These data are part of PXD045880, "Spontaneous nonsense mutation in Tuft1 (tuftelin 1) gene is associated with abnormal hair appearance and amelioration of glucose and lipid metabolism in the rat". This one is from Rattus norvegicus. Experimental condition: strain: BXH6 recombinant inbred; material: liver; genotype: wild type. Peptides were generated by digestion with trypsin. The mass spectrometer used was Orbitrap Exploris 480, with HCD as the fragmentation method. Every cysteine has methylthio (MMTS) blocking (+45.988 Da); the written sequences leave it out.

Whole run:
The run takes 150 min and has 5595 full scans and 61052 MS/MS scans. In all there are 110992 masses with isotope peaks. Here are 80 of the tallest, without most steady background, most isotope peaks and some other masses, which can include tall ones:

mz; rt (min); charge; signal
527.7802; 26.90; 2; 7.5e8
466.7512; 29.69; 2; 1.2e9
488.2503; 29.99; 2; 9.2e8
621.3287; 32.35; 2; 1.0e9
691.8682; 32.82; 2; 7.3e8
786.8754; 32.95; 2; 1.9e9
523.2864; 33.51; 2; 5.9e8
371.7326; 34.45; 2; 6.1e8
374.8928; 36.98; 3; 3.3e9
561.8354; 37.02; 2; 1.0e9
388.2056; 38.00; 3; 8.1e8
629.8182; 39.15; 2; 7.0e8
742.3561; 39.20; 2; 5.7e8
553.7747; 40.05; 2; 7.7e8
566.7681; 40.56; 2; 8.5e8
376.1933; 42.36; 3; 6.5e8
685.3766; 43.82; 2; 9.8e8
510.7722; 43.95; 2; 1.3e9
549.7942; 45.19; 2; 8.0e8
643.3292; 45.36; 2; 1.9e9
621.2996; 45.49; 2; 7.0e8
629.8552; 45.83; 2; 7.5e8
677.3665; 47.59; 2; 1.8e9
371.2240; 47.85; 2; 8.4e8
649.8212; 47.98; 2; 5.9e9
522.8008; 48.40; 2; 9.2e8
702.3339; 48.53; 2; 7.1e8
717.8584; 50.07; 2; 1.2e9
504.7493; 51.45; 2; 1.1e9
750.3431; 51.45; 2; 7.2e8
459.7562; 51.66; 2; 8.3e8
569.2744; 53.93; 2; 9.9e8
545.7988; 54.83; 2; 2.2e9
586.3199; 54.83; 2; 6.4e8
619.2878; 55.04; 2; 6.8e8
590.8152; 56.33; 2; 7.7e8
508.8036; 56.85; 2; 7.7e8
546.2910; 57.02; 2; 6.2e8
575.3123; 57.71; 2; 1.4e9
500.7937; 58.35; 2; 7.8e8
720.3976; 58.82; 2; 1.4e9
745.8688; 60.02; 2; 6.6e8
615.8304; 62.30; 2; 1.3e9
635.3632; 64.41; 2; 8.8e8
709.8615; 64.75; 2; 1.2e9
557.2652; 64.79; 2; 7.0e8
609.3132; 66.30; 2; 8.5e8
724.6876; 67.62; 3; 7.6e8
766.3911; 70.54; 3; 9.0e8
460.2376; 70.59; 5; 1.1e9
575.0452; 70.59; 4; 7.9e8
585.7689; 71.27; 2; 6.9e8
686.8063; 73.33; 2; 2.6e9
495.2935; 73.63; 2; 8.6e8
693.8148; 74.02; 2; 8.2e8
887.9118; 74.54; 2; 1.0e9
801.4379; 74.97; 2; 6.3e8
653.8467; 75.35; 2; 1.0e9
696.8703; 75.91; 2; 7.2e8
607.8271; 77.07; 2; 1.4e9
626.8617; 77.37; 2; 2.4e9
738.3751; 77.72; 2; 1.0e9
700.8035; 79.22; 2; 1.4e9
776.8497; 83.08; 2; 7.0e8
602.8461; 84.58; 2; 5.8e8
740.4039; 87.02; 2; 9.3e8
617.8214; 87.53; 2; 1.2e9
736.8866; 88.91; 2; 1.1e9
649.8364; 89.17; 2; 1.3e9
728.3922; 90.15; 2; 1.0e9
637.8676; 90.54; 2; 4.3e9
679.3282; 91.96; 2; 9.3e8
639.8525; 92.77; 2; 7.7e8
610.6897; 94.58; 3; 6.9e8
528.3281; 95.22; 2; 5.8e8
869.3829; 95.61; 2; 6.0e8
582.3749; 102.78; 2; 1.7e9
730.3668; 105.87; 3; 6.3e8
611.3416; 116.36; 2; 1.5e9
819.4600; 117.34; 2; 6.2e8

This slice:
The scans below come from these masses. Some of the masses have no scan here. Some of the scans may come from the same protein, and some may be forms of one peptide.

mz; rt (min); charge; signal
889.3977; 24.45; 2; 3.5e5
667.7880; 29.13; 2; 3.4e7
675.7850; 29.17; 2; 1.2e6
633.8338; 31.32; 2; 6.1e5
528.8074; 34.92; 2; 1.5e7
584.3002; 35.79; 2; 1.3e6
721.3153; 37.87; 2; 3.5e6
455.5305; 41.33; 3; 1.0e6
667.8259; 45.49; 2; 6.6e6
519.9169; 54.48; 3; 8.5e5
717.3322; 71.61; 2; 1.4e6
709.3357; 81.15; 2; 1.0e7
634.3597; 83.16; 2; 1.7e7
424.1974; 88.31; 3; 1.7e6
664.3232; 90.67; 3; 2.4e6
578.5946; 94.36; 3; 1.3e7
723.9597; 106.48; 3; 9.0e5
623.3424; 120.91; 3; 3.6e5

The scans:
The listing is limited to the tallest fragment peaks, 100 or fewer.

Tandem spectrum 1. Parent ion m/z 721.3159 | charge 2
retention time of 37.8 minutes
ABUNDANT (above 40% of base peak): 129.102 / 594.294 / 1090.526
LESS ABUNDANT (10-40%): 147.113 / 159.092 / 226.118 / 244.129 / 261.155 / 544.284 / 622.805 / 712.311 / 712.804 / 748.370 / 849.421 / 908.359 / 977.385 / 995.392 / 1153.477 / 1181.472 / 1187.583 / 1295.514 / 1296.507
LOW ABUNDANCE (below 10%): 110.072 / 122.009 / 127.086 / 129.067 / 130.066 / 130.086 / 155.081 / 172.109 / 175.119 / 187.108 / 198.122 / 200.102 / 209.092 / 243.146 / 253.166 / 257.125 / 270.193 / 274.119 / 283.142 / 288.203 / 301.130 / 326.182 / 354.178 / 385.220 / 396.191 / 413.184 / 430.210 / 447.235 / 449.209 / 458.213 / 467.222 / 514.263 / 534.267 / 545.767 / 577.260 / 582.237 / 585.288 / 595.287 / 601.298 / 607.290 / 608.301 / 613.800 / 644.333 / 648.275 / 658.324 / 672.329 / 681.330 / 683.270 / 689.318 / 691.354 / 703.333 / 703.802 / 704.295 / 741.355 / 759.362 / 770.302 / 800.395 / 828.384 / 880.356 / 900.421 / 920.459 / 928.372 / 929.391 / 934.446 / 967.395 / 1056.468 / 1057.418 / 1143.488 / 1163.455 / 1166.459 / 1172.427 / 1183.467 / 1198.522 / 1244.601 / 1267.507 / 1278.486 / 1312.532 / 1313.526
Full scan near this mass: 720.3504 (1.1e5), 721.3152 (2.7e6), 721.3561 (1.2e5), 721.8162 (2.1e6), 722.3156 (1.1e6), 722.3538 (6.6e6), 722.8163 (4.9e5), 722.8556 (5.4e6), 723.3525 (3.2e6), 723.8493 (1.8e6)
First choice: IRDESASCSWNK, very strong, 99%
Source protein: Xylulose kinase (Xylb, Q3MIF4)
Fragment assignments:
m/z 129.10: y1-H2O
m/z 130.09: y1-NH3
m/z 147.11: y1
m/z 159.09: imm. W
m/z 243.15: y2-H2O
m/z 244.13: y2-NH3
m/z 253.17: b2-NH3
m/z 261.16: y2
m/z 270.19: b2
m/z 385.22: b3
m/z 430.21: y3-NH3
m/z 447.24: y3
m/z 514.26: b4
m/z 534.27: y4
m/z 582.24: b10-H2O^2+
m/z 601.30: b5
m/z 644.33: a6
m/z 672.33: b6
m/z 683.27: y5
m/z 712.31: precursor-H2O^2+
m/z 712.80: precursor-NH3^2+
m/z 741.36: b7-H2O
m/z 759.36: b7
m/z 770.30: y6
m/z 908.36: b8
m/z 928.37: y8
m/z 967.40: a9
m/z 977.39: b9-H2O
m/z 995.39: b9
m/z 1057.42: y9
m/z 1153.48: a10
m/z 1163.46: b10-H2O
m/z 1172.43: y10
m/z 1181.47: b10
m/z 1278.49: b11-NH3
m/z 1295.51: b11
m/z 1296.51: b11 M+1

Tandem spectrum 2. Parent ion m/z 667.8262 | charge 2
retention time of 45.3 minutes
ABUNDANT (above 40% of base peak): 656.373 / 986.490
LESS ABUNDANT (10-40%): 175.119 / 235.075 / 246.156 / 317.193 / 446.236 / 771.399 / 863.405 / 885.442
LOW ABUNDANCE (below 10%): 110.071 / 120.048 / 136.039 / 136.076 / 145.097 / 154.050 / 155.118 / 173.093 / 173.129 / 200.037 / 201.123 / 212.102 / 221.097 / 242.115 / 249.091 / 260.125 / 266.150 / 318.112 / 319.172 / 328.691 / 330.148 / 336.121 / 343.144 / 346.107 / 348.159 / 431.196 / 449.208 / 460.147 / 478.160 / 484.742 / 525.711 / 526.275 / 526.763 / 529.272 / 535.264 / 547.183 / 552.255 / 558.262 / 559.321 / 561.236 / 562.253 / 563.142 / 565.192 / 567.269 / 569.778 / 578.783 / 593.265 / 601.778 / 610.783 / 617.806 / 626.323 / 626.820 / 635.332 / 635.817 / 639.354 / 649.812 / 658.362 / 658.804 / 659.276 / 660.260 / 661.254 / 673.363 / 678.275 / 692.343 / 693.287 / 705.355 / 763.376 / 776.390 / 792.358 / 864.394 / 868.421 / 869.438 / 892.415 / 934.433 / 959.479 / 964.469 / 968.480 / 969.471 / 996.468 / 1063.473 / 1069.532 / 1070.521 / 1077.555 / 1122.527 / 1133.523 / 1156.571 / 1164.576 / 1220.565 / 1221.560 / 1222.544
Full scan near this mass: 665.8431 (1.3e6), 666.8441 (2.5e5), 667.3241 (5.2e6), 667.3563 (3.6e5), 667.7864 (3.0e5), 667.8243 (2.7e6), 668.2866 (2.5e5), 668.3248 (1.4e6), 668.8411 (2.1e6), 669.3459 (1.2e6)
First choice: LSM(ox)TNDPLEAAR selected as M+1, strong, 90%
Source protein: Ornithine transcarbamylase, mitochondrial (Otc, P00481)
Fragment assignments:
m/z 173.13: a2
m/z 175.12: y1
m/z 201.12: b2
m/z 221.10: int. M(ox)T-CO
m/z 235.08: int. SM(ox)
m/z 246.16: y2
m/z 249.09: int. M(ox)T
m/z 317.19: y3
m/z 318.11: int. SM(ox)T-H2O
m/z 328.69: y6^2+
m/z 330.15: b3-H2O
m/z 336.12: int. SM(ox)T
m/z 348.16: b3
m/z 431.20: b4-H2O
m/z 446.24: y4
m/z 449.21: b4
m/z 478.16: int. M(ox)TND
m/z 484.74: y9-H2O^2+
m/z 535.26: y10-CH4SO^2+
m/z 558.26: y10-H2O^2+
m/z 559.32: y5
m/z 567.27: y10^2+
m/z 578.78: y11-CH4SO^2+
m/z 601.78: y11-H2O^2+
m/z 610.78: y11^2+
m/z 656.37: y6
m/z 660.26: b6-H2O
m/z 661.25: b6-NH3
m/z 678.28: b6
m/z 771.40: y7
m/z 868.42: y8-NH3
m/z 885.44: y8
m/z 968.48: y9-H2O
m/z 969.47: y9-NH3
m/z 986.49: y9
m/z 1069.53: y10-CH4SO
m/z 1133.52: y10
m/z 1220.57: y11
m/z 1221.56: y11 M+1

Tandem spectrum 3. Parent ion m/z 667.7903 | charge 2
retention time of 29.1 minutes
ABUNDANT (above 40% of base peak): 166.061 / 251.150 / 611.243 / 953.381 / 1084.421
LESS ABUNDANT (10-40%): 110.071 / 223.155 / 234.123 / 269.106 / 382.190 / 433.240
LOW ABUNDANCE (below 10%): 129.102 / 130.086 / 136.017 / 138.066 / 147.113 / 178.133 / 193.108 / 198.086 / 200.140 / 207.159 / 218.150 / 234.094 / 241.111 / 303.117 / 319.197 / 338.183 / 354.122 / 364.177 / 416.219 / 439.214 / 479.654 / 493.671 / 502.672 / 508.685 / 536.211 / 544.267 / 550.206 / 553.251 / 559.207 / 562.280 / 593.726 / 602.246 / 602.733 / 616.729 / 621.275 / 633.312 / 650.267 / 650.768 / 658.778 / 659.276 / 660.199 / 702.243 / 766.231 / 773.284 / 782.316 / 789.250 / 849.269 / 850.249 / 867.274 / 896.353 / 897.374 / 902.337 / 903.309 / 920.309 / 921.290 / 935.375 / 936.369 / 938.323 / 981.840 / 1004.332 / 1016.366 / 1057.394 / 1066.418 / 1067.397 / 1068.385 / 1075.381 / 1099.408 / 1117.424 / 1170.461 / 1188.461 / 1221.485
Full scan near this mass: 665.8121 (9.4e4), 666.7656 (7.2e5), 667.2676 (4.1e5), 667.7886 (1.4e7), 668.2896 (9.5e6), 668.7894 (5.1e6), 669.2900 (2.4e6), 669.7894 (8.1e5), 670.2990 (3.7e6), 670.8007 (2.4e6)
First choice: IHMGNCAENTAK, very strong, 99%
Source protein: Acetyl-CoA acetyltransferase, mitochondrial (Acat1, P17764)
Fragment assignments:
m/z 110.07: imm. H
m/z 129.10: y1-H2O
m/z 130.09: y1-NH3
m/z 147.11: y1
m/z 200.14: y2-H2O
m/z 218.15: y2
m/z 223.16: a2
m/z 241.11: int. HM-CO
m/z 251.15: b2
m/z 269.11: int. HM
m/z 319.20: y3
m/z 364.18: b3-H2O
m/z 382.19: b3
m/z 416.22: y4-NH3
m/z 433.24: y4
m/z 439.21: b4
m/z 508.69: b9^2+
m/z 544.27: y5-H2O
m/z 550.21: b10-H2O^2+
m/z 553.25: b5
m/z 559.21: b10^2+
m/z 562.28: y5
m/z 602.25: y11-H2O^2+
m/z 602.73: y11-NH3^2+
m/z 611.24: y11^2+
m/z 633.31: y6
m/z 658.78: precursor-H2O^2+
m/z 659.28: precursor-NH3^2+
m/z 702.24: b6
m/z 773.28: b7
m/z 782.32: y7
m/z 896.35: y8
m/z 902.34: b8
m/z 935.38: y9-H2O
m/z 936.37: y9-NH3
m/z 953.38: y9
m/z 1016.37: b9
m/z 1066.42: y10-H2O
m/z 1067.40: y10-NH3
m/z 1084.42: y10
m/z 1099.41: b10-H2O
m/z 1117.42: b10
m/z 1170.46: b11-H2O
m/z 1188.46: b11
m/z 1221.49: y11

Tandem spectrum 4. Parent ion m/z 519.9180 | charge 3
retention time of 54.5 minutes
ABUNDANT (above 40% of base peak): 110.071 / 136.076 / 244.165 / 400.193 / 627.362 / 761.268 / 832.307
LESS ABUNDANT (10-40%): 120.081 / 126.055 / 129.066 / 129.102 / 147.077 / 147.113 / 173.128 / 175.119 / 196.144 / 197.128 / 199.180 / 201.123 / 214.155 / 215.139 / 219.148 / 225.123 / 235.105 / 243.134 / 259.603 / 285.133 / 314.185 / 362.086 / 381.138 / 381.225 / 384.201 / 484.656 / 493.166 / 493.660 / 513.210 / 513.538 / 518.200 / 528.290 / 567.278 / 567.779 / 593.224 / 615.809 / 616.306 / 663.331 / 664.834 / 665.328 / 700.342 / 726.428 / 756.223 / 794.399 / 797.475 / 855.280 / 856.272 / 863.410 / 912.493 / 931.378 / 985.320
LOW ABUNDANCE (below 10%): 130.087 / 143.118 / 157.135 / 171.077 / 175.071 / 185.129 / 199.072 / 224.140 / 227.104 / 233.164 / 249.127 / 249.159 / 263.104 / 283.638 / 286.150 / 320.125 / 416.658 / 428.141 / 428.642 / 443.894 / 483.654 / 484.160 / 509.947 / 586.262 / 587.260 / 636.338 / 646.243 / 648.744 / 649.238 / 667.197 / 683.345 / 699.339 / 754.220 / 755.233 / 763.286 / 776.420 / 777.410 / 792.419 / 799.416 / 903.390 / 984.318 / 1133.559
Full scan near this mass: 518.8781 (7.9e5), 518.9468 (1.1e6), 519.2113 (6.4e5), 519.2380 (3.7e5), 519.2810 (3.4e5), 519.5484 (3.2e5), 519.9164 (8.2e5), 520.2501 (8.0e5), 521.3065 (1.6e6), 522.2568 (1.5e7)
First choice: RENPCDAVVFHPK, very strong, 99%
Source protein: Porphobilinogen deaminase (Hmbs, P19356)
Fragment assignments:
m/z 110.07: imm. H
m/z 120.08: imm. F
m/z 129.10: y1-H2O
m/z 130.09: y1-NH3
m/z 147.11: y1
m/z 244.17: y2
m/z 249.13: b4^2+
m/z 286.15: b2
m/z 314.19: y5^2+
m/z 362.09: int. PCD
m/z 381.14: b6^2+
m/z 381.23: y3
m/z 384.20: int. VFH
m/z 400.19: b3
m/z 416.66: b7^2+
m/z 528.29: y4
m/z 627.36: y5
m/z 646.24: b5
m/z 726.43: y6
m/z 761.27: b6
m/z 797.48: y7
m/z 832.31: b7
m/z 912.49: y8
m/z 931.38: b8
Further peaks fit a co-eluting peptide: QIESIETSCHGCR/3 at m/z 518.88, with y1 175.12, y4 518.20, y5 667.20, y6 754.22, y8 984.32

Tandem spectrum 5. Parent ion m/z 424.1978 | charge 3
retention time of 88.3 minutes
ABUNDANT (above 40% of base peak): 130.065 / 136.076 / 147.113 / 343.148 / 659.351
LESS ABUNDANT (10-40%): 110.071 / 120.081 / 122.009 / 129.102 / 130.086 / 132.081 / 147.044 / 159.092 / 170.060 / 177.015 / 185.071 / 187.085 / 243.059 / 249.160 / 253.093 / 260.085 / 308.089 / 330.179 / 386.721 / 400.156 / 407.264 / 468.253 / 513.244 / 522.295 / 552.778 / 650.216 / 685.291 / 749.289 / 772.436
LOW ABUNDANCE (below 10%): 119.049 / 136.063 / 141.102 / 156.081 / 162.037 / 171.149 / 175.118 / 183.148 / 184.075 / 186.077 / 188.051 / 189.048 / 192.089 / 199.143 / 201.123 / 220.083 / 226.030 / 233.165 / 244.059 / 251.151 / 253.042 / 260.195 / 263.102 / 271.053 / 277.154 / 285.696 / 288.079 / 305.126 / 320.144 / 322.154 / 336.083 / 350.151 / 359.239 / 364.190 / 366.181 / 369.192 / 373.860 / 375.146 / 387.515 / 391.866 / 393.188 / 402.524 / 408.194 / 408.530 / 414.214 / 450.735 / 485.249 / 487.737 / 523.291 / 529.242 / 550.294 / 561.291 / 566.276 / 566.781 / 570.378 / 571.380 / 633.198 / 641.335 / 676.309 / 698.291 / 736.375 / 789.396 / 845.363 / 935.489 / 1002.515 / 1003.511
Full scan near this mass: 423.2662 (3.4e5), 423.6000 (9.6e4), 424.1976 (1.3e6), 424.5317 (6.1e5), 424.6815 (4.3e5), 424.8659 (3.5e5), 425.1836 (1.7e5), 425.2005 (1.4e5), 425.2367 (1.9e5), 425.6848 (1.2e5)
First choice: CWYIHDFLK, very strong, 99%
Source protein: Ubiquitin-fold modifier-conjugating enzyme 1 (Ufc1, Q6BBI8)
Fragment assignments:
m/z 110.07: imm. H
m/z 120.08: imm. F
m/z 122.01: a1
m/z 129.10: y1-H2O
m/z 130.09: y1-NH3
m/z 136.08: imm. Y
m/z 147.11: y1
m/z 159.09: imm. W
m/z 249.16: int. YI-CO
m/z 251.15: int. IH
m/z 253.09: int. HD
m/z 260.20: y2
m/z 263.10: int. DF
m/z 277.15: int. YI
m/z 308.09: a2
m/z 322.15: int. WY-CO
m/z 330.18: y5^2+
m/z 336.08: b2
m/z 350.15: int. WY
m/z 375.15: b5^2+
m/z 386.72: y6^2+
m/z 407.26: y3
m/z 414.21: int. YIH
m/z 468.25: y7^2+
m/z 513.24: int. IHDF
m/z 522.30: y4
m/z 529.24: int. YIHD
m/z 552.78: y8-NH3^2+
m/z 561.29: y8^2+
m/z 641.34: y5-H2O
m/z 659.35: y5
m/z 749.29: b5
m/z 772.44: y6
m/z 935.49: y7

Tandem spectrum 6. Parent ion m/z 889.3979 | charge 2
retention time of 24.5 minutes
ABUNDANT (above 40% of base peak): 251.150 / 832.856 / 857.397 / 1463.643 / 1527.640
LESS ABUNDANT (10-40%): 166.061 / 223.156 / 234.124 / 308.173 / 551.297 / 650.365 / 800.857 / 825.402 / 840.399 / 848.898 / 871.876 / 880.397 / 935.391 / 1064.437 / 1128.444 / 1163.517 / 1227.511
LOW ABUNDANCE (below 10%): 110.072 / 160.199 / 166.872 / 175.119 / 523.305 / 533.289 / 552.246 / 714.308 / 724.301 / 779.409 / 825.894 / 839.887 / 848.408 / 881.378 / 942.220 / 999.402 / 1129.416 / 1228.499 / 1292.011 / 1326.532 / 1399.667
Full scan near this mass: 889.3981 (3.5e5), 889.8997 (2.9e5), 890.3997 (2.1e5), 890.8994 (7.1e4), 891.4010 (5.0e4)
First choice: IHGGSVVEM(ox)QGDEM(ox)TR, very strong, 99%
Source protein: Isocitrate dehydrogenase [NADP] cytoplasmic (Idh1, P41562)
Fragment assignments:
m/z 110.07: imm. H
m/z 175.12: y1
m/z 223.16: a2
m/z 251.15: b2
m/z 308.17: b3
m/z 523.31: a6
m/z 533.29: b6-H2O
m/z 551.30: b6
m/z 552.25: y4
m/z 650.37: b7
m/z 724.30: y6
m/z 779.41: b8
m/z 800.86: y15-CH4SO^2+
m/z 832.86: y15^2+
m/z 857.40: precursor-CH4SO^2+
m/z 880.40: precursor-H2O^2+
m/z 935.39: y8-CH4SO
m/z 999.40: y8
m/z 1064.44: y9-CH4SO
m/z 1128.44: y9
m/z 1227.51: y10
m/z 1463.64: y14-CH4SO
m/z 1527.64: y14

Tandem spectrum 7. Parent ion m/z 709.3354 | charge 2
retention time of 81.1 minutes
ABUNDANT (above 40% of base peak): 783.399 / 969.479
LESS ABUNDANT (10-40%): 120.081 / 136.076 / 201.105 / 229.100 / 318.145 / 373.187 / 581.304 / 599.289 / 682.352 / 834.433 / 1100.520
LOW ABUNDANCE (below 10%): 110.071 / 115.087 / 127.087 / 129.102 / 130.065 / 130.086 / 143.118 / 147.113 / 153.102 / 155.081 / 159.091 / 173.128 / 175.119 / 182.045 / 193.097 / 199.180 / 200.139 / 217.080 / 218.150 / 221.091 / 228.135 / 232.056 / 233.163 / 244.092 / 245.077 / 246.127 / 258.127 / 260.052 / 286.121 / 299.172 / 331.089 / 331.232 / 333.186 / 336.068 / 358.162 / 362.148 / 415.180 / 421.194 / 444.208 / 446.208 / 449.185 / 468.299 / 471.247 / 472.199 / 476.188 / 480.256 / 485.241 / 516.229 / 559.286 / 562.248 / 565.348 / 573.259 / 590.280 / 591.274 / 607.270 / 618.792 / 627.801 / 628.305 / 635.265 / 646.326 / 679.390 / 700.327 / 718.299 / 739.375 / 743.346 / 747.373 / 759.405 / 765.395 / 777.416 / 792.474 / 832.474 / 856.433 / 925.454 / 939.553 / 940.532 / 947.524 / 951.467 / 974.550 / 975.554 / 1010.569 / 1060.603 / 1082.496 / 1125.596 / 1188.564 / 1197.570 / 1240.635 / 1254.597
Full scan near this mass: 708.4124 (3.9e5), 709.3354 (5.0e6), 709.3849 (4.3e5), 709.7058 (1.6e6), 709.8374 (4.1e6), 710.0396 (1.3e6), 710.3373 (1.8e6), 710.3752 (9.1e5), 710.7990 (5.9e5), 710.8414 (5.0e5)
First choice: YGPMWTTTFGTR, very strong, 99%
Source protein: Sterol 26-hydroxylase, mitochondrial (Cyp27a1, P17178)
Fragment assignments:
m/z 120.08: imm. F
m/z 127.09: int. GP-CO
m/z 136.08: imm. Y
m/z 155.08: int. GP
m/z 159.09: imm. W
m/z 175.12: y1
m/z 193.10: a2
m/z 201.11: int. PM-CO
m/z 221.09: b2
m/z 229.10: int. PM
m/z 286.12: int. GPM
m/z 318.15: b3
m/z 333.19: y3
m/z 415.18: int. PMW
m/z 449.19: b4
m/z 472.20: int. GPMW
m/z 480.26: y4
m/z 485.24: y8^2+
m/z 516.23: int. PMWT
m/z 581.30: y5
m/z 590.28: y10-H2O^2+
m/z 599.29: y10^2+
m/z 607.27: a5
m/z 618.79: y11-H2O^2+
m/z 627.80: y11^2+
m/z 628.31: y11^2+ M+1
m/z 635.27: b5
m/z 682.35: y6
m/z 700.33: precursor-H2O^2+
m/z 718.30: b6-H2O
m/z 765.40: y7-H2O
m/z 783.40: y7
m/z 951.47: y8-H2O
m/z 969.48: y8
m/z 1100.52: y9
m/z 1197.57: y10
m/z 1254.60: y11

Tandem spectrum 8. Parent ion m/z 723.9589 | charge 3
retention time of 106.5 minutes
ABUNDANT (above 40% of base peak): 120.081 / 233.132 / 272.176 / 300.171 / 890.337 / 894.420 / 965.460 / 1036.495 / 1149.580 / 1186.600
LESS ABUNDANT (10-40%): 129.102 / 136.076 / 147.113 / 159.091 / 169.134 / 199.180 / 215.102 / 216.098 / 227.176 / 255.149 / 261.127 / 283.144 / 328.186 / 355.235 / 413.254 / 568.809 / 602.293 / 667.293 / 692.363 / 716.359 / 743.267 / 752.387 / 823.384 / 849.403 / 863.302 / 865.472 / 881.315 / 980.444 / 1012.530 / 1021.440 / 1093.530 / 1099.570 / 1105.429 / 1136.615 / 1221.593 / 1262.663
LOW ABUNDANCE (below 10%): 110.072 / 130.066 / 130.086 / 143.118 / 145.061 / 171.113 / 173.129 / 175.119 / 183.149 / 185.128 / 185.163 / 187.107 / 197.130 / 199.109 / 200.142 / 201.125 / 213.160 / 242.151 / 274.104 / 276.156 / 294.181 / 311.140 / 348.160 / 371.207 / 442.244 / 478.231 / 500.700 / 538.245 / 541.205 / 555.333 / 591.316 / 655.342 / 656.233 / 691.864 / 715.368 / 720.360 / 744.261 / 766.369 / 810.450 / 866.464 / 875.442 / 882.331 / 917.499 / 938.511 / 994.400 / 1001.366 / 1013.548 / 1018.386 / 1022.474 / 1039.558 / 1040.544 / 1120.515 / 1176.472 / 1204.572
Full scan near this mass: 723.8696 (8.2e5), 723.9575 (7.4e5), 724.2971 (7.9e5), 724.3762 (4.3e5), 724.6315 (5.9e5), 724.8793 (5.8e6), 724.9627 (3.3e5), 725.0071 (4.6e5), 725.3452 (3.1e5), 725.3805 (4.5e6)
First choice: SGEEDFESLASQFSDCSSAK, very strong, 99%
Source protein: Peptidyl-prolyl cis-trans isomerase (Pin1, B0BNL2)
Fragment assignments:
m/z 120.08: imm. F
m/z 129.10: y1-H2O
m/z 130.09: y1-NH3
m/z 145.06: b2
m/z 147.11: y1
m/z 201.13: y2-NH3
m/z 274.10: b3
m/z 500.70: y9-H2O^2+
m/z 541.21: y5
m/z 656.23: y6
m/z 743.27: y7
m/z 863.30: b8-H2O
m/z 881.32: b8
m/z 890.34: y8
m/z 994.40: b9
m/z 1001.37: y9-NH3
m/z 1018.39: y9
m/z 1105.43: y10
m/z 1176.47: y11
Further peaks fit a co-eluting peptide: WLLAAAGVEFDEK/2 at m/z 724.88, with y2 276.16, b2 300.17, b3 413.25, y5 667.29, y7 823.38, y8 894.42, y9 965.46, y10 1036.50, y11 1149.58, y12 1262.66

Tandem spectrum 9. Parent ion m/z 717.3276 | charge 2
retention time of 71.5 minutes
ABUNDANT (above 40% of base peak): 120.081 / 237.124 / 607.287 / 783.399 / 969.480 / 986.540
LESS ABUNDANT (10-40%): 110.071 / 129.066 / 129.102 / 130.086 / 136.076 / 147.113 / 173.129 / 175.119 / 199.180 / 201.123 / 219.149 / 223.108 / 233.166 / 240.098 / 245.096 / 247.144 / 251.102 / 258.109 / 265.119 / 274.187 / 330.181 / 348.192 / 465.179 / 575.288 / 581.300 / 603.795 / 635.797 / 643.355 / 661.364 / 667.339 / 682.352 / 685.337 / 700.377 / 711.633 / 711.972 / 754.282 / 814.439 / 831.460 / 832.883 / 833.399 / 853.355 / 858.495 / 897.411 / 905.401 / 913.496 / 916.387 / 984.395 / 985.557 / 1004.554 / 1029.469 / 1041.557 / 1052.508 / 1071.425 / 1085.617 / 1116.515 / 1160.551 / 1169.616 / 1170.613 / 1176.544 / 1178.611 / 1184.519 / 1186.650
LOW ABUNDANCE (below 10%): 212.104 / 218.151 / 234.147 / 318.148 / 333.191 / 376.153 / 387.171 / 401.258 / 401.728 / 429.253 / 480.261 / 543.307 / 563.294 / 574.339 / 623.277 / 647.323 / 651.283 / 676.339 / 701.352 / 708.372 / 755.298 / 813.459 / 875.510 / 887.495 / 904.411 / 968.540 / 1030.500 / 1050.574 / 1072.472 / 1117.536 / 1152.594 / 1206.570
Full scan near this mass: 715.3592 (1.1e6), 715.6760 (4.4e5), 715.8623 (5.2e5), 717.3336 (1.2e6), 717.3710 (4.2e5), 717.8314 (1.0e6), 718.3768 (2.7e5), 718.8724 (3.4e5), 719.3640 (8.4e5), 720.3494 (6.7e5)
Against scan 7, this peptide measures about 15.98 Da heavier. Recurring here: scan 7's b3, y1, y3, y4, y5, y6, y7 and y8. Moved by the same mass, divided by the ion's charge: scan 7's b4 to 465.18, y9 to 1116.52, y10^2+ to 607.29, y11^2+ to 635.80.
First choice: YGPM(ox)WTTTFGTR, very strong, 99%
Source protein: Sterol 26-hydroxylase, mitochondrial (Cyp27a1, P17178)
Fragment assignments:
m/z 120.08: imm. F
m/z 136.08: imm. Y
m/z 175.12: y1
m/z 318.15: b3
m/z 333.19: y3
m/z 465.18: b4
m/z 480.26: y4
m/z 563.29: y5-H2O
m/z 575.29: y10-CH4SO^2+
m/z 581.30: y5
m/z 603.80: y11-CH4SO^2+
m/z 607.29: y10^2+
m/z 635.80: y11^2+
m/z 682.35: y6
m/z 783.40: y7
m/z 853.36: b7
m/z 969.48: y8
m/z 1116.52: y9

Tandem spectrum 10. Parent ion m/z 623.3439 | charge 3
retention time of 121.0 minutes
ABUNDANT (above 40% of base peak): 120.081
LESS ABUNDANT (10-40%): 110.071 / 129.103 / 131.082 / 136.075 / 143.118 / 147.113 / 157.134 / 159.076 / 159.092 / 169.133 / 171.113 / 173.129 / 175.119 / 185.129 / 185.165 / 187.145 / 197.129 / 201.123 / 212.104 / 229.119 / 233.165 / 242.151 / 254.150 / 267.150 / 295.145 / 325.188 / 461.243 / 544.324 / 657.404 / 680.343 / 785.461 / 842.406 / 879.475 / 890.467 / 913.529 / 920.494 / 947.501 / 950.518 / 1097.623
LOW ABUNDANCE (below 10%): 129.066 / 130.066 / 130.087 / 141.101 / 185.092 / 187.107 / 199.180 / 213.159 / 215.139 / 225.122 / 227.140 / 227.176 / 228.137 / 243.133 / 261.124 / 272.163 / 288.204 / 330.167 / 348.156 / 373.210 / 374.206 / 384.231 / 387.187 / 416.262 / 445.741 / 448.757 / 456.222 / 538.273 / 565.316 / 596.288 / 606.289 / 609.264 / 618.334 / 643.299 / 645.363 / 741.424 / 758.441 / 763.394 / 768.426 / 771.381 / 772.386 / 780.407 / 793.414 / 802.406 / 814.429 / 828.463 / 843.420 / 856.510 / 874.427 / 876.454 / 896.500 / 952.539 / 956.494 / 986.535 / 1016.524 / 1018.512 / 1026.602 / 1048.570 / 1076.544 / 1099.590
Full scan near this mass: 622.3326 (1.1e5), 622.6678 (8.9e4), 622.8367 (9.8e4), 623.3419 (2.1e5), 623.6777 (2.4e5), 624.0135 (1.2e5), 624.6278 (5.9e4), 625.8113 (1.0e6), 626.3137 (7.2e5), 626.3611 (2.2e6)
First choice: GTLDPTWALQQLQQLR, very strong, 99%
Source protein: Ab2-450 (Man2b2, Q7TP34)
Fragment assignments:
m/z 131.08: a2
m/z 159.08: b2
m/z 159.09: imm. W
m/z 175.12: y1
m/z 254.15: b3-H2O
m/z 272.16: b3
m/z 288.20: y2
m/z 330.17: int. TLD
m/z 387.19: b4
m/z 416.26: y3
m/z 448.76: y7-NH3^2+
m/z 456.22: int. PTWA
m/z 544.32: y4
m/z 657.40: y5
m/z 741.42: y12^2+
m/z 768.43: y6-NH3
m/z 771.38: b7
m/z 785.46: y6
m/z 842.41: b8
m/z 896.50: y7-NH3
m/z 913.53: y7
m/z 1026.60: y8
m/z 1097.62: y9

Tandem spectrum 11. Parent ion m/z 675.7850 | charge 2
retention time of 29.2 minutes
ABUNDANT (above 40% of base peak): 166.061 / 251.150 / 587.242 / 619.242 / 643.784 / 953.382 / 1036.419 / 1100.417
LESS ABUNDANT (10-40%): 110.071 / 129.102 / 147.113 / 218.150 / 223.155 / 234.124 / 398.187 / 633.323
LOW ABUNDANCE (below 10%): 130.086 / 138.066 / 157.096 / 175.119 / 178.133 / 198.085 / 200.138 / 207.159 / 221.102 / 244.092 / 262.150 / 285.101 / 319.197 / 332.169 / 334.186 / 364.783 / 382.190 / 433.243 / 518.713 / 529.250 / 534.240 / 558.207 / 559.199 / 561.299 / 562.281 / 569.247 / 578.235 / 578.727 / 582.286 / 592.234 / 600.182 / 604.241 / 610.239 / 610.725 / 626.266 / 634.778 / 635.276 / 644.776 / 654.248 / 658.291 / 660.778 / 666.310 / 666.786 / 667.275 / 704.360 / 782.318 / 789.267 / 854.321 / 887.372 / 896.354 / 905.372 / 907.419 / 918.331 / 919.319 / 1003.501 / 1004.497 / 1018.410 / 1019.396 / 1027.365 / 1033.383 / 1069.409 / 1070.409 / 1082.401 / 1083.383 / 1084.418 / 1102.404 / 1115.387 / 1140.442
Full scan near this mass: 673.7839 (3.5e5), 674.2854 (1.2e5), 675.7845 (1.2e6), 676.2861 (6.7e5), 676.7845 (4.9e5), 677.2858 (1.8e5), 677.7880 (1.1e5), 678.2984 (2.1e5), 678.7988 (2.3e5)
Compared with scan 3, this peptide measures about 15.99 Da heavier. The peaks in common include that scan's y2, y3, y4, y5, y6, y7, y8 and y9. Shifted by that mass, divided by the ion's charge: that scan's b3 to 398.19, b5 to 569.25, b8 to 918.33, y10 to 1100.42, y11^2+ to 619.24.
First choice: IHM(ox)GNCAENTAK, very strong, 99%
Source protein: Acetyl-CoA acetyltransferase, mitochondrial (Acat1, P17764)
Fragment assignments:
m/z 110.07: imm. H
m/z 129.10: y1-H2O
m/z 130.09: y1-NH3
m/z 147.11: y1
m/z 200.14: y2-H2O
m/z 218.15: y2
m/z 223.16: a2
m/z 244.09: int. EN
m/z 251.15: b2
m/z 285.10: int. HM(ox)
m/z 319.20: y3
m/z 334.19: b3-CH4SO
m/z 398.19: b3
m/z 433.24: y4
m/z 558.21: b10-H2O^2+
m/z 562.28: y5
m/z 569.25: b5
m/z 587.24: y11-CH4SO^2+
m/z 610.24: y11-H2O^2+
m/z 610.73: y11-NH3^2+
m/z 619.24: y11^2+
m/z 633.32: y6
m/z 643.78: precursor-CH4SO^2+
m/z 654.25: b6-CH4SO
m/z 666.79: precursor-H2O^2+
m/z 667.28: precursor-NH3^2+
m/z 782.32: y7
m/z 896.35: y8
m/z 918.33: b8
m/z 953.38: y9
m/z 1036.42: y10-CH4SO
m/z 1082.40: y10-H2O
m/z 1083.38: y10-NH3
m/z 1100.42: y10
m/z 1115.39: b10-H2O

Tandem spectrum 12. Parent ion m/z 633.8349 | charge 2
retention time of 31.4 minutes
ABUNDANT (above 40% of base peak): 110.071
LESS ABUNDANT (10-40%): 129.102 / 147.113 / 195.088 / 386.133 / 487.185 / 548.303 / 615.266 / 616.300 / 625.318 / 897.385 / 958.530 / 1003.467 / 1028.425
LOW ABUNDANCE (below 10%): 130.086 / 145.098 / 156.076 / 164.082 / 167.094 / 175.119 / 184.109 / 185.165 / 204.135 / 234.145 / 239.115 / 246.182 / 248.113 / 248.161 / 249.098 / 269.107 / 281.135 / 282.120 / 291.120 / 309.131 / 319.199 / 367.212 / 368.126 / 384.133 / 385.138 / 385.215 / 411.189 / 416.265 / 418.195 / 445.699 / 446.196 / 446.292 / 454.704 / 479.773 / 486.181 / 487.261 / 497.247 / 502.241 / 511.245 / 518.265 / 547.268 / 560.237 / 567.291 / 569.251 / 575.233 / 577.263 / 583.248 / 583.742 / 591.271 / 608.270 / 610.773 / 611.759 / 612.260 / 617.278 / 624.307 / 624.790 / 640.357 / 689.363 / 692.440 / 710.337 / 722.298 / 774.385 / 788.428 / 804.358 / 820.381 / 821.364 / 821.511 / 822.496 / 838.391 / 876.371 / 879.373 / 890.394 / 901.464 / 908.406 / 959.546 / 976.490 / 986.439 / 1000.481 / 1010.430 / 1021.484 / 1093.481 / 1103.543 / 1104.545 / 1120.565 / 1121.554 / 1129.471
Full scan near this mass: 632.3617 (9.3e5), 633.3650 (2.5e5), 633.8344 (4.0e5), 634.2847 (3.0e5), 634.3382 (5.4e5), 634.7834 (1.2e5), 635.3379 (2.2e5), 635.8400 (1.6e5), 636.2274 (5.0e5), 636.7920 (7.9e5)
First choice: GNHHEFVSLVK, very strong, 99%
Source protein: Similar to Vacuolar protein sorting 26 homolog (VPS26 protein homolog), isoform CRA_a (Vps26b, M0R4K2)
Fragment assignments:
m/z 110.07: imm. H
m/z 129.10: y1-H2O
m/z 130.09: y1-NH3
m/z 147.11: y1
m/z 246.18: y2
m/z 281.14: a3
m/z 291.12: b3-H2O
m/z 309.13: b3
m/z 411.19: b7^2+
m/z 418.20: a4
m/z 445.70: b8-H2O^2+
m/z 446.20: b4
m/z 446.29: y4
m/z 454.70: b8^2+
m/z 479.77: y8^2+
m/z 502.24: b9-H2O^2+
m/z 511.25: b9^2+
m/z 548.30: y9^2+
m/z 575.23: b5
m/z 625.32: precursor-NH3^2+
m/z 692.44: y6
m/z 722.30: b6
m/z 804.36: b7-NH3
m/z 821.36: b7
m/z 890.39: b8-H2O
m/z 908.41: b8
m/z 958.53: y8
m/z 1003.47: b9-H2O
m/z 1021.48: b9
m/z 1103.54: b10-NH3
m/z 1104.55: b10-NH3 M+1
m/z 1120.57: b10

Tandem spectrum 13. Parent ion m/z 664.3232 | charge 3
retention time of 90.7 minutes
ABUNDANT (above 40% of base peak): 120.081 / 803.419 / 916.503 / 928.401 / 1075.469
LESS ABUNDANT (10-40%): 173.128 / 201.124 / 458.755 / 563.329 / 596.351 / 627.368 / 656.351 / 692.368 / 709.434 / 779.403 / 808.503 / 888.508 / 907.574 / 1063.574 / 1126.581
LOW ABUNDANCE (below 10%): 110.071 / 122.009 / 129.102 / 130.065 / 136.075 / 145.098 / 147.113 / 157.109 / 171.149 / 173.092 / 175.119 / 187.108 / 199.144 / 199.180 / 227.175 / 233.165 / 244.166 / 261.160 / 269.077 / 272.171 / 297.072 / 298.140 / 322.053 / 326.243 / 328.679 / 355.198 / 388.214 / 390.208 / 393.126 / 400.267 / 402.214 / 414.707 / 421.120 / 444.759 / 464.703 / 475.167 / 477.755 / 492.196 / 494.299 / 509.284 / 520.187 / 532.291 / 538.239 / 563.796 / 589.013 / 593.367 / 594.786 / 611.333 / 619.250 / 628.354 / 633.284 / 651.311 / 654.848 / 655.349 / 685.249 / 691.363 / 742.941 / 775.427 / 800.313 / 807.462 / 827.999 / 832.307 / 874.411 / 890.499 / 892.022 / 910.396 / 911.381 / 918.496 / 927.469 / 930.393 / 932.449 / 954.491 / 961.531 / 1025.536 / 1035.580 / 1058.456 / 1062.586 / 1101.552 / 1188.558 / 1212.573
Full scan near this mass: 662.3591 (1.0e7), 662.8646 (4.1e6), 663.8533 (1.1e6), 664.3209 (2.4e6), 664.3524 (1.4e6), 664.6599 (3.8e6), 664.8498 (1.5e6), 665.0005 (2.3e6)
First choice: RPPSAFFLFCSEYRPK, strong, 90%
Source protein: High mobility group protein B1 (Hmgb1, P63159)
Fragment assignments:
m/z 120.08: imm. F
m/z 129.10: y1-H2O
m/z 136.08: imm. Y
m/z 147.11: y1
m/z 233.17: int. FL-CO
m/z 244.17: y2
m/z 261.16: int. FL
m/z 269.08: int. FC-CO
m/z 297.07: int. FC
m/z 328.68: b6^2+
m/z 390.21: y6^2+
m/z 400.27: y3
m/z 402.21: b7^2+
m/z 458.76: b8^2+
m/z 464.70: y7^2+
m/z 509.28: b5
m/z 532.29: b9^2+
m/z 538.24: y8^2+
m/z 563.33: y4
m/z 594.79: y9^2+
m/z 628.35: a6
m/z 656.35: b6
m/z 692.37: y5
m/z 775.43: a7
m/z 779.40: y6
m/z 803.42: b7
m/z 874.41: b14^2+
m/z 888.51: a8
m/z 910.40: y7-H2O
m/z 911.38: y7-NH3
m/z 916.50: b8
m/z 928.40: y7
m/z 1035.58: a9
m/z 1063.57: b9
m/z 1075.47: y8
m/z 1188.56: y9
m/z 1212.57: b10
Further peaks fit a co-eluting peptide: TVTAM(ox)DVVYALK/2 at m/z 663.86, with b2 201.12, y4 494.30, y5 593.37, y7 807.46, y8 954.49, y9 1025.54, y10 1126.58

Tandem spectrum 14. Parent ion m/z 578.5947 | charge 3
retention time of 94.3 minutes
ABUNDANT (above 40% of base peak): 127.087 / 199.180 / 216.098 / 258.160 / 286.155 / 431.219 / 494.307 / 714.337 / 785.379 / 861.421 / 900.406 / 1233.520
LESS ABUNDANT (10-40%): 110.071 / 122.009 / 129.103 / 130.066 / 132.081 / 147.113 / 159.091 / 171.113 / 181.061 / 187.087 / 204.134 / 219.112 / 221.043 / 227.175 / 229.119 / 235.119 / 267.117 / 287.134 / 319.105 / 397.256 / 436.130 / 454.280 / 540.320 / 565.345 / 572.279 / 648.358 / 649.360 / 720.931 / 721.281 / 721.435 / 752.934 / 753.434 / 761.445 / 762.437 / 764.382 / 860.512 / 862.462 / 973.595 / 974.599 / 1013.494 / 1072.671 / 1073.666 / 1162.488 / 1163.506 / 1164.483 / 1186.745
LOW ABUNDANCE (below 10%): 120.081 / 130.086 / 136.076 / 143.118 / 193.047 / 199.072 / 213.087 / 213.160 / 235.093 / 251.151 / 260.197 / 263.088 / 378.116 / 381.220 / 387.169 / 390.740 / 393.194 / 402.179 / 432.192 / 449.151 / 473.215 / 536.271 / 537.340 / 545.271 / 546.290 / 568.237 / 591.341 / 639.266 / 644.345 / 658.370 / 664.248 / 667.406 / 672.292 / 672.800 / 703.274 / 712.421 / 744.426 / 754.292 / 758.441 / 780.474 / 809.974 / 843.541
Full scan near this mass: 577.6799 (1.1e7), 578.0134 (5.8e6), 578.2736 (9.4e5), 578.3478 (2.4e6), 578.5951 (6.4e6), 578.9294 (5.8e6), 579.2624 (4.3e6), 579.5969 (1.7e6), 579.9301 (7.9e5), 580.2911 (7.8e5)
First choice: VWSQACLDACAPHLK, very strong, 99%
Source protein: Xylulose kinase (Xylb, Q3MIF4)
Fragment assignments:
m/z 110.07: imm. H
m/z 129.10: y1-H2O
m/z 130.09: y1-NH3
m/z 147.11: y1
m/z 159.09: imm. W
m/z 258.16: a2
m/z 260.20: y2
m/z 286.16: b2
m/z 287.13: int. SQA
m/z 378.12: int. CLD
m/z 393.19: y7^2+
m/z 397.26: y3
m/z 402.18: int. WSQ
m/z 436.13: int. SQAC
m/z 449.15: int. ACLD
m/z 473.22: int. WSQA
m/z 494.31: y4
m/z 565.35: y5
m/z 572.28: b5
m/z 672.29: y12-H2O^2+
m/z 672.80: y12-H2O^2+ M+1
m/z 703.27: b6-H2O
m/z 714.34: y6
m/z 721.28: b6
m/z 785.38: y7
m/z 900.41: y8
m/z 1013.49: y9
m/z 1162.49: y10
m/z 1233.52: y11
Further peaks fit a co-eluting peptide: LLGNM(ox)IVIVLGHHLGK/3 at m/z 577.34, with y2 204.13, b2 227.18, y4 454.28, b5 545.27, y6 648.36, y7 761.45, y8 860.51, y9 973.60

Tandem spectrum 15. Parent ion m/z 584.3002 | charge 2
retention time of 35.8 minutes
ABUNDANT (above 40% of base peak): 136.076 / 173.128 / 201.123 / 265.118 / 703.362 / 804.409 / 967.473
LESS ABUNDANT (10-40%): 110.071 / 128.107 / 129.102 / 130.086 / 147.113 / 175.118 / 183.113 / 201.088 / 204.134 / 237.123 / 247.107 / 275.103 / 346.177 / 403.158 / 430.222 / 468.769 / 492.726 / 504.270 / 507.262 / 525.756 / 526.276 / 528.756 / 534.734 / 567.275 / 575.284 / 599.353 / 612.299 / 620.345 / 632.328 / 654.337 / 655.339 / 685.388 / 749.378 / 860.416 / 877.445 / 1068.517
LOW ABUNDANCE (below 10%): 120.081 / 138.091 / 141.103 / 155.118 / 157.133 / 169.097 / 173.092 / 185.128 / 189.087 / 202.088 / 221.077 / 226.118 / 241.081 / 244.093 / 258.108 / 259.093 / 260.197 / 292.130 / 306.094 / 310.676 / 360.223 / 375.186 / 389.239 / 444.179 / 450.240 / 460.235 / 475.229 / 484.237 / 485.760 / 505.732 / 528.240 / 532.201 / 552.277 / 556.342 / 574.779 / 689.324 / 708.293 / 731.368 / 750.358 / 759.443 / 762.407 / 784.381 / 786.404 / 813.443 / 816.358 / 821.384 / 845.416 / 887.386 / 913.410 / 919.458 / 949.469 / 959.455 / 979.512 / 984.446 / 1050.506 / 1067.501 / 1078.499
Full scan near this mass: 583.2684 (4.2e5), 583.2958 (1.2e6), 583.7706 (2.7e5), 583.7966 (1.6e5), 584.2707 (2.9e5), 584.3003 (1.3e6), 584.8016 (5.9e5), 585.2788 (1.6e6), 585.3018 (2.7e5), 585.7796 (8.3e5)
First choice: VTYTAQDEIK, very strong, 99%
Source protein: Complement factor H-related 2 (Cfhr2, A0A8I6ATZ0)
Fragment assignments:
m/z 129.10: y1-H2O
m/z 130.09: y1-NH3
m/z 136.08: imm. Y
m/z 147.11: y1
m/z 173.09: int. TA
m/z 173.13: a2
m/z 183.11: b2-H2O
m/z 201.12: b2
m/z 237.12: int. TY-CO
m/z 244.09: int. QD
m/z 247.11: int. TY-H2O
m/z 260.20: y2
m/z 265.12: int. TY
m/z 346.18: b3-H2O
m/z 389.24: y3
m/z 484.24: y8^2+
m/z 504.27: y4
m/z 525.76: y9-H2O^2+
m/z 632.33: y5
m/z 703.36: y6
m/z 786.40: y7-H2O
m/z 804.41: y7
m/z 949.47: y8-H2O
m/z 967.47: y8
m/z 1050.51: y9-H2O
m/z 1068.52: y9
Further peaks fit a co-eluting peptide: EYQELM(ox)NVK/2 at m/z 585.28, with y3 360.22, y4 507.26, y5 620.35, y7 877.45

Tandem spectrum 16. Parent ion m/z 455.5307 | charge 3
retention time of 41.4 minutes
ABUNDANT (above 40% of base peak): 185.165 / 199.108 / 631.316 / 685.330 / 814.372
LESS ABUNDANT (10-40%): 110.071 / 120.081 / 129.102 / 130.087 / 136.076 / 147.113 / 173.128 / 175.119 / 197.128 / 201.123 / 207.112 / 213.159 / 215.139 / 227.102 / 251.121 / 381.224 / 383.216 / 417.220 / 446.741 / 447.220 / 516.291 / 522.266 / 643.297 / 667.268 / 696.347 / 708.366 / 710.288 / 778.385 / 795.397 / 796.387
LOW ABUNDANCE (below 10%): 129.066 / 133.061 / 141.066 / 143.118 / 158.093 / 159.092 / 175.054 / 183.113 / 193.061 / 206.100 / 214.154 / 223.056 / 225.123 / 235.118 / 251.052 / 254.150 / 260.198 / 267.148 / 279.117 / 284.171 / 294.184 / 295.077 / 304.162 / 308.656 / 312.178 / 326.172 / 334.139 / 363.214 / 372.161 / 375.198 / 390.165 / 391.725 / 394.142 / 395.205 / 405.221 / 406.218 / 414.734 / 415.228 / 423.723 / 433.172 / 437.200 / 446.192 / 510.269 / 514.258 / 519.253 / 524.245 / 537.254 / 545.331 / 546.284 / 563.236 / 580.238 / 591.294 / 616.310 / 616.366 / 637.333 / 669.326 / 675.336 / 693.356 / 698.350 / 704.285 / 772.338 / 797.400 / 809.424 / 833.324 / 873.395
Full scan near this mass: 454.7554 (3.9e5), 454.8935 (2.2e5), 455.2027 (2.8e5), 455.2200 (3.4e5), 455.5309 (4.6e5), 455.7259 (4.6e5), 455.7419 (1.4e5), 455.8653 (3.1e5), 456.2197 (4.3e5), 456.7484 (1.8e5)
First choice: QLTCTEEMAHR, strong, 90%
Source protein: Na(+)/H(+) exchange regulatory cofactor NHE-RF2 (Nherf2, Q920G2)
Fragment assignments:
m/z 110.07: imm. H
m/z 158.09: y1-NH3
m/z 175.12: y1
m/z 214.15: a2
m/z 225.12: b2-NH3
m/z 312.18: y2
m/z 326.17: b3-NH3
m/z 383.22: y3
m/z 437.20: y7^2+
m/z 514.26: y4
m/z 643.30: y5
m/z 704.29: b6-H2O
m/z 772.34: y6
m/z 833.32: b7-H2O
m/z 873.40: y7

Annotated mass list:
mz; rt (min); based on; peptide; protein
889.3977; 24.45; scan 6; IHGGSVVEM(ox)QGDEM(ox)TR; Idh1
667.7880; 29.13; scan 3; IHMGNCAENTAK; Acat1
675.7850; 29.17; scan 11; IHM(ox)GNCAENTAK; Acat1
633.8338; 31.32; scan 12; GNHHEFVSLVK; Vps26b
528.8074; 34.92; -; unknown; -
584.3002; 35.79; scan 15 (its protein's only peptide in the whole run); VTYTAQDEIK; Cfhr2 (rests on one peptide)
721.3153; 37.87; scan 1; IRDESASCSWNK; Xylb
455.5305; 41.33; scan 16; QLTCTEEMAHR; Nherf2
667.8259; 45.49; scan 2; LSM(ox)TNDPLEAAR selected as M+1; Otc
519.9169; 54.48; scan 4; RENPCDAVVFHPK; Hmbs
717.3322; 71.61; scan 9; YGPM(ox)WTTTFGTR; Cyp27a1
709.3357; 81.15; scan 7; YGPMWTTTFGTR; Cyp27a1
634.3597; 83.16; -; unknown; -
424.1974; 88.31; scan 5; CWYIHDFLK; Ufc1
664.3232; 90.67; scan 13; RPPSAFFLFCSEYRPK; Hmgb1
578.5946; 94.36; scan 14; VWSQACLDACAPHLK; Xylb
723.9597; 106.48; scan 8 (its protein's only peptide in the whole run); SGEEDFESLASQFSDCSSAK; Pin1 (rests on one peptide)
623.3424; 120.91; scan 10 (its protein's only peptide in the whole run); GTLDPTWALQQLQQLR; Man2b2 (rests on one peptide)

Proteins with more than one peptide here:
- Scans 1 and 14: 2 peptides of Xylulose kinase (Xylb, Q3MIF4). These scans cover residues 228-242 and 346-357 of its 536 residues.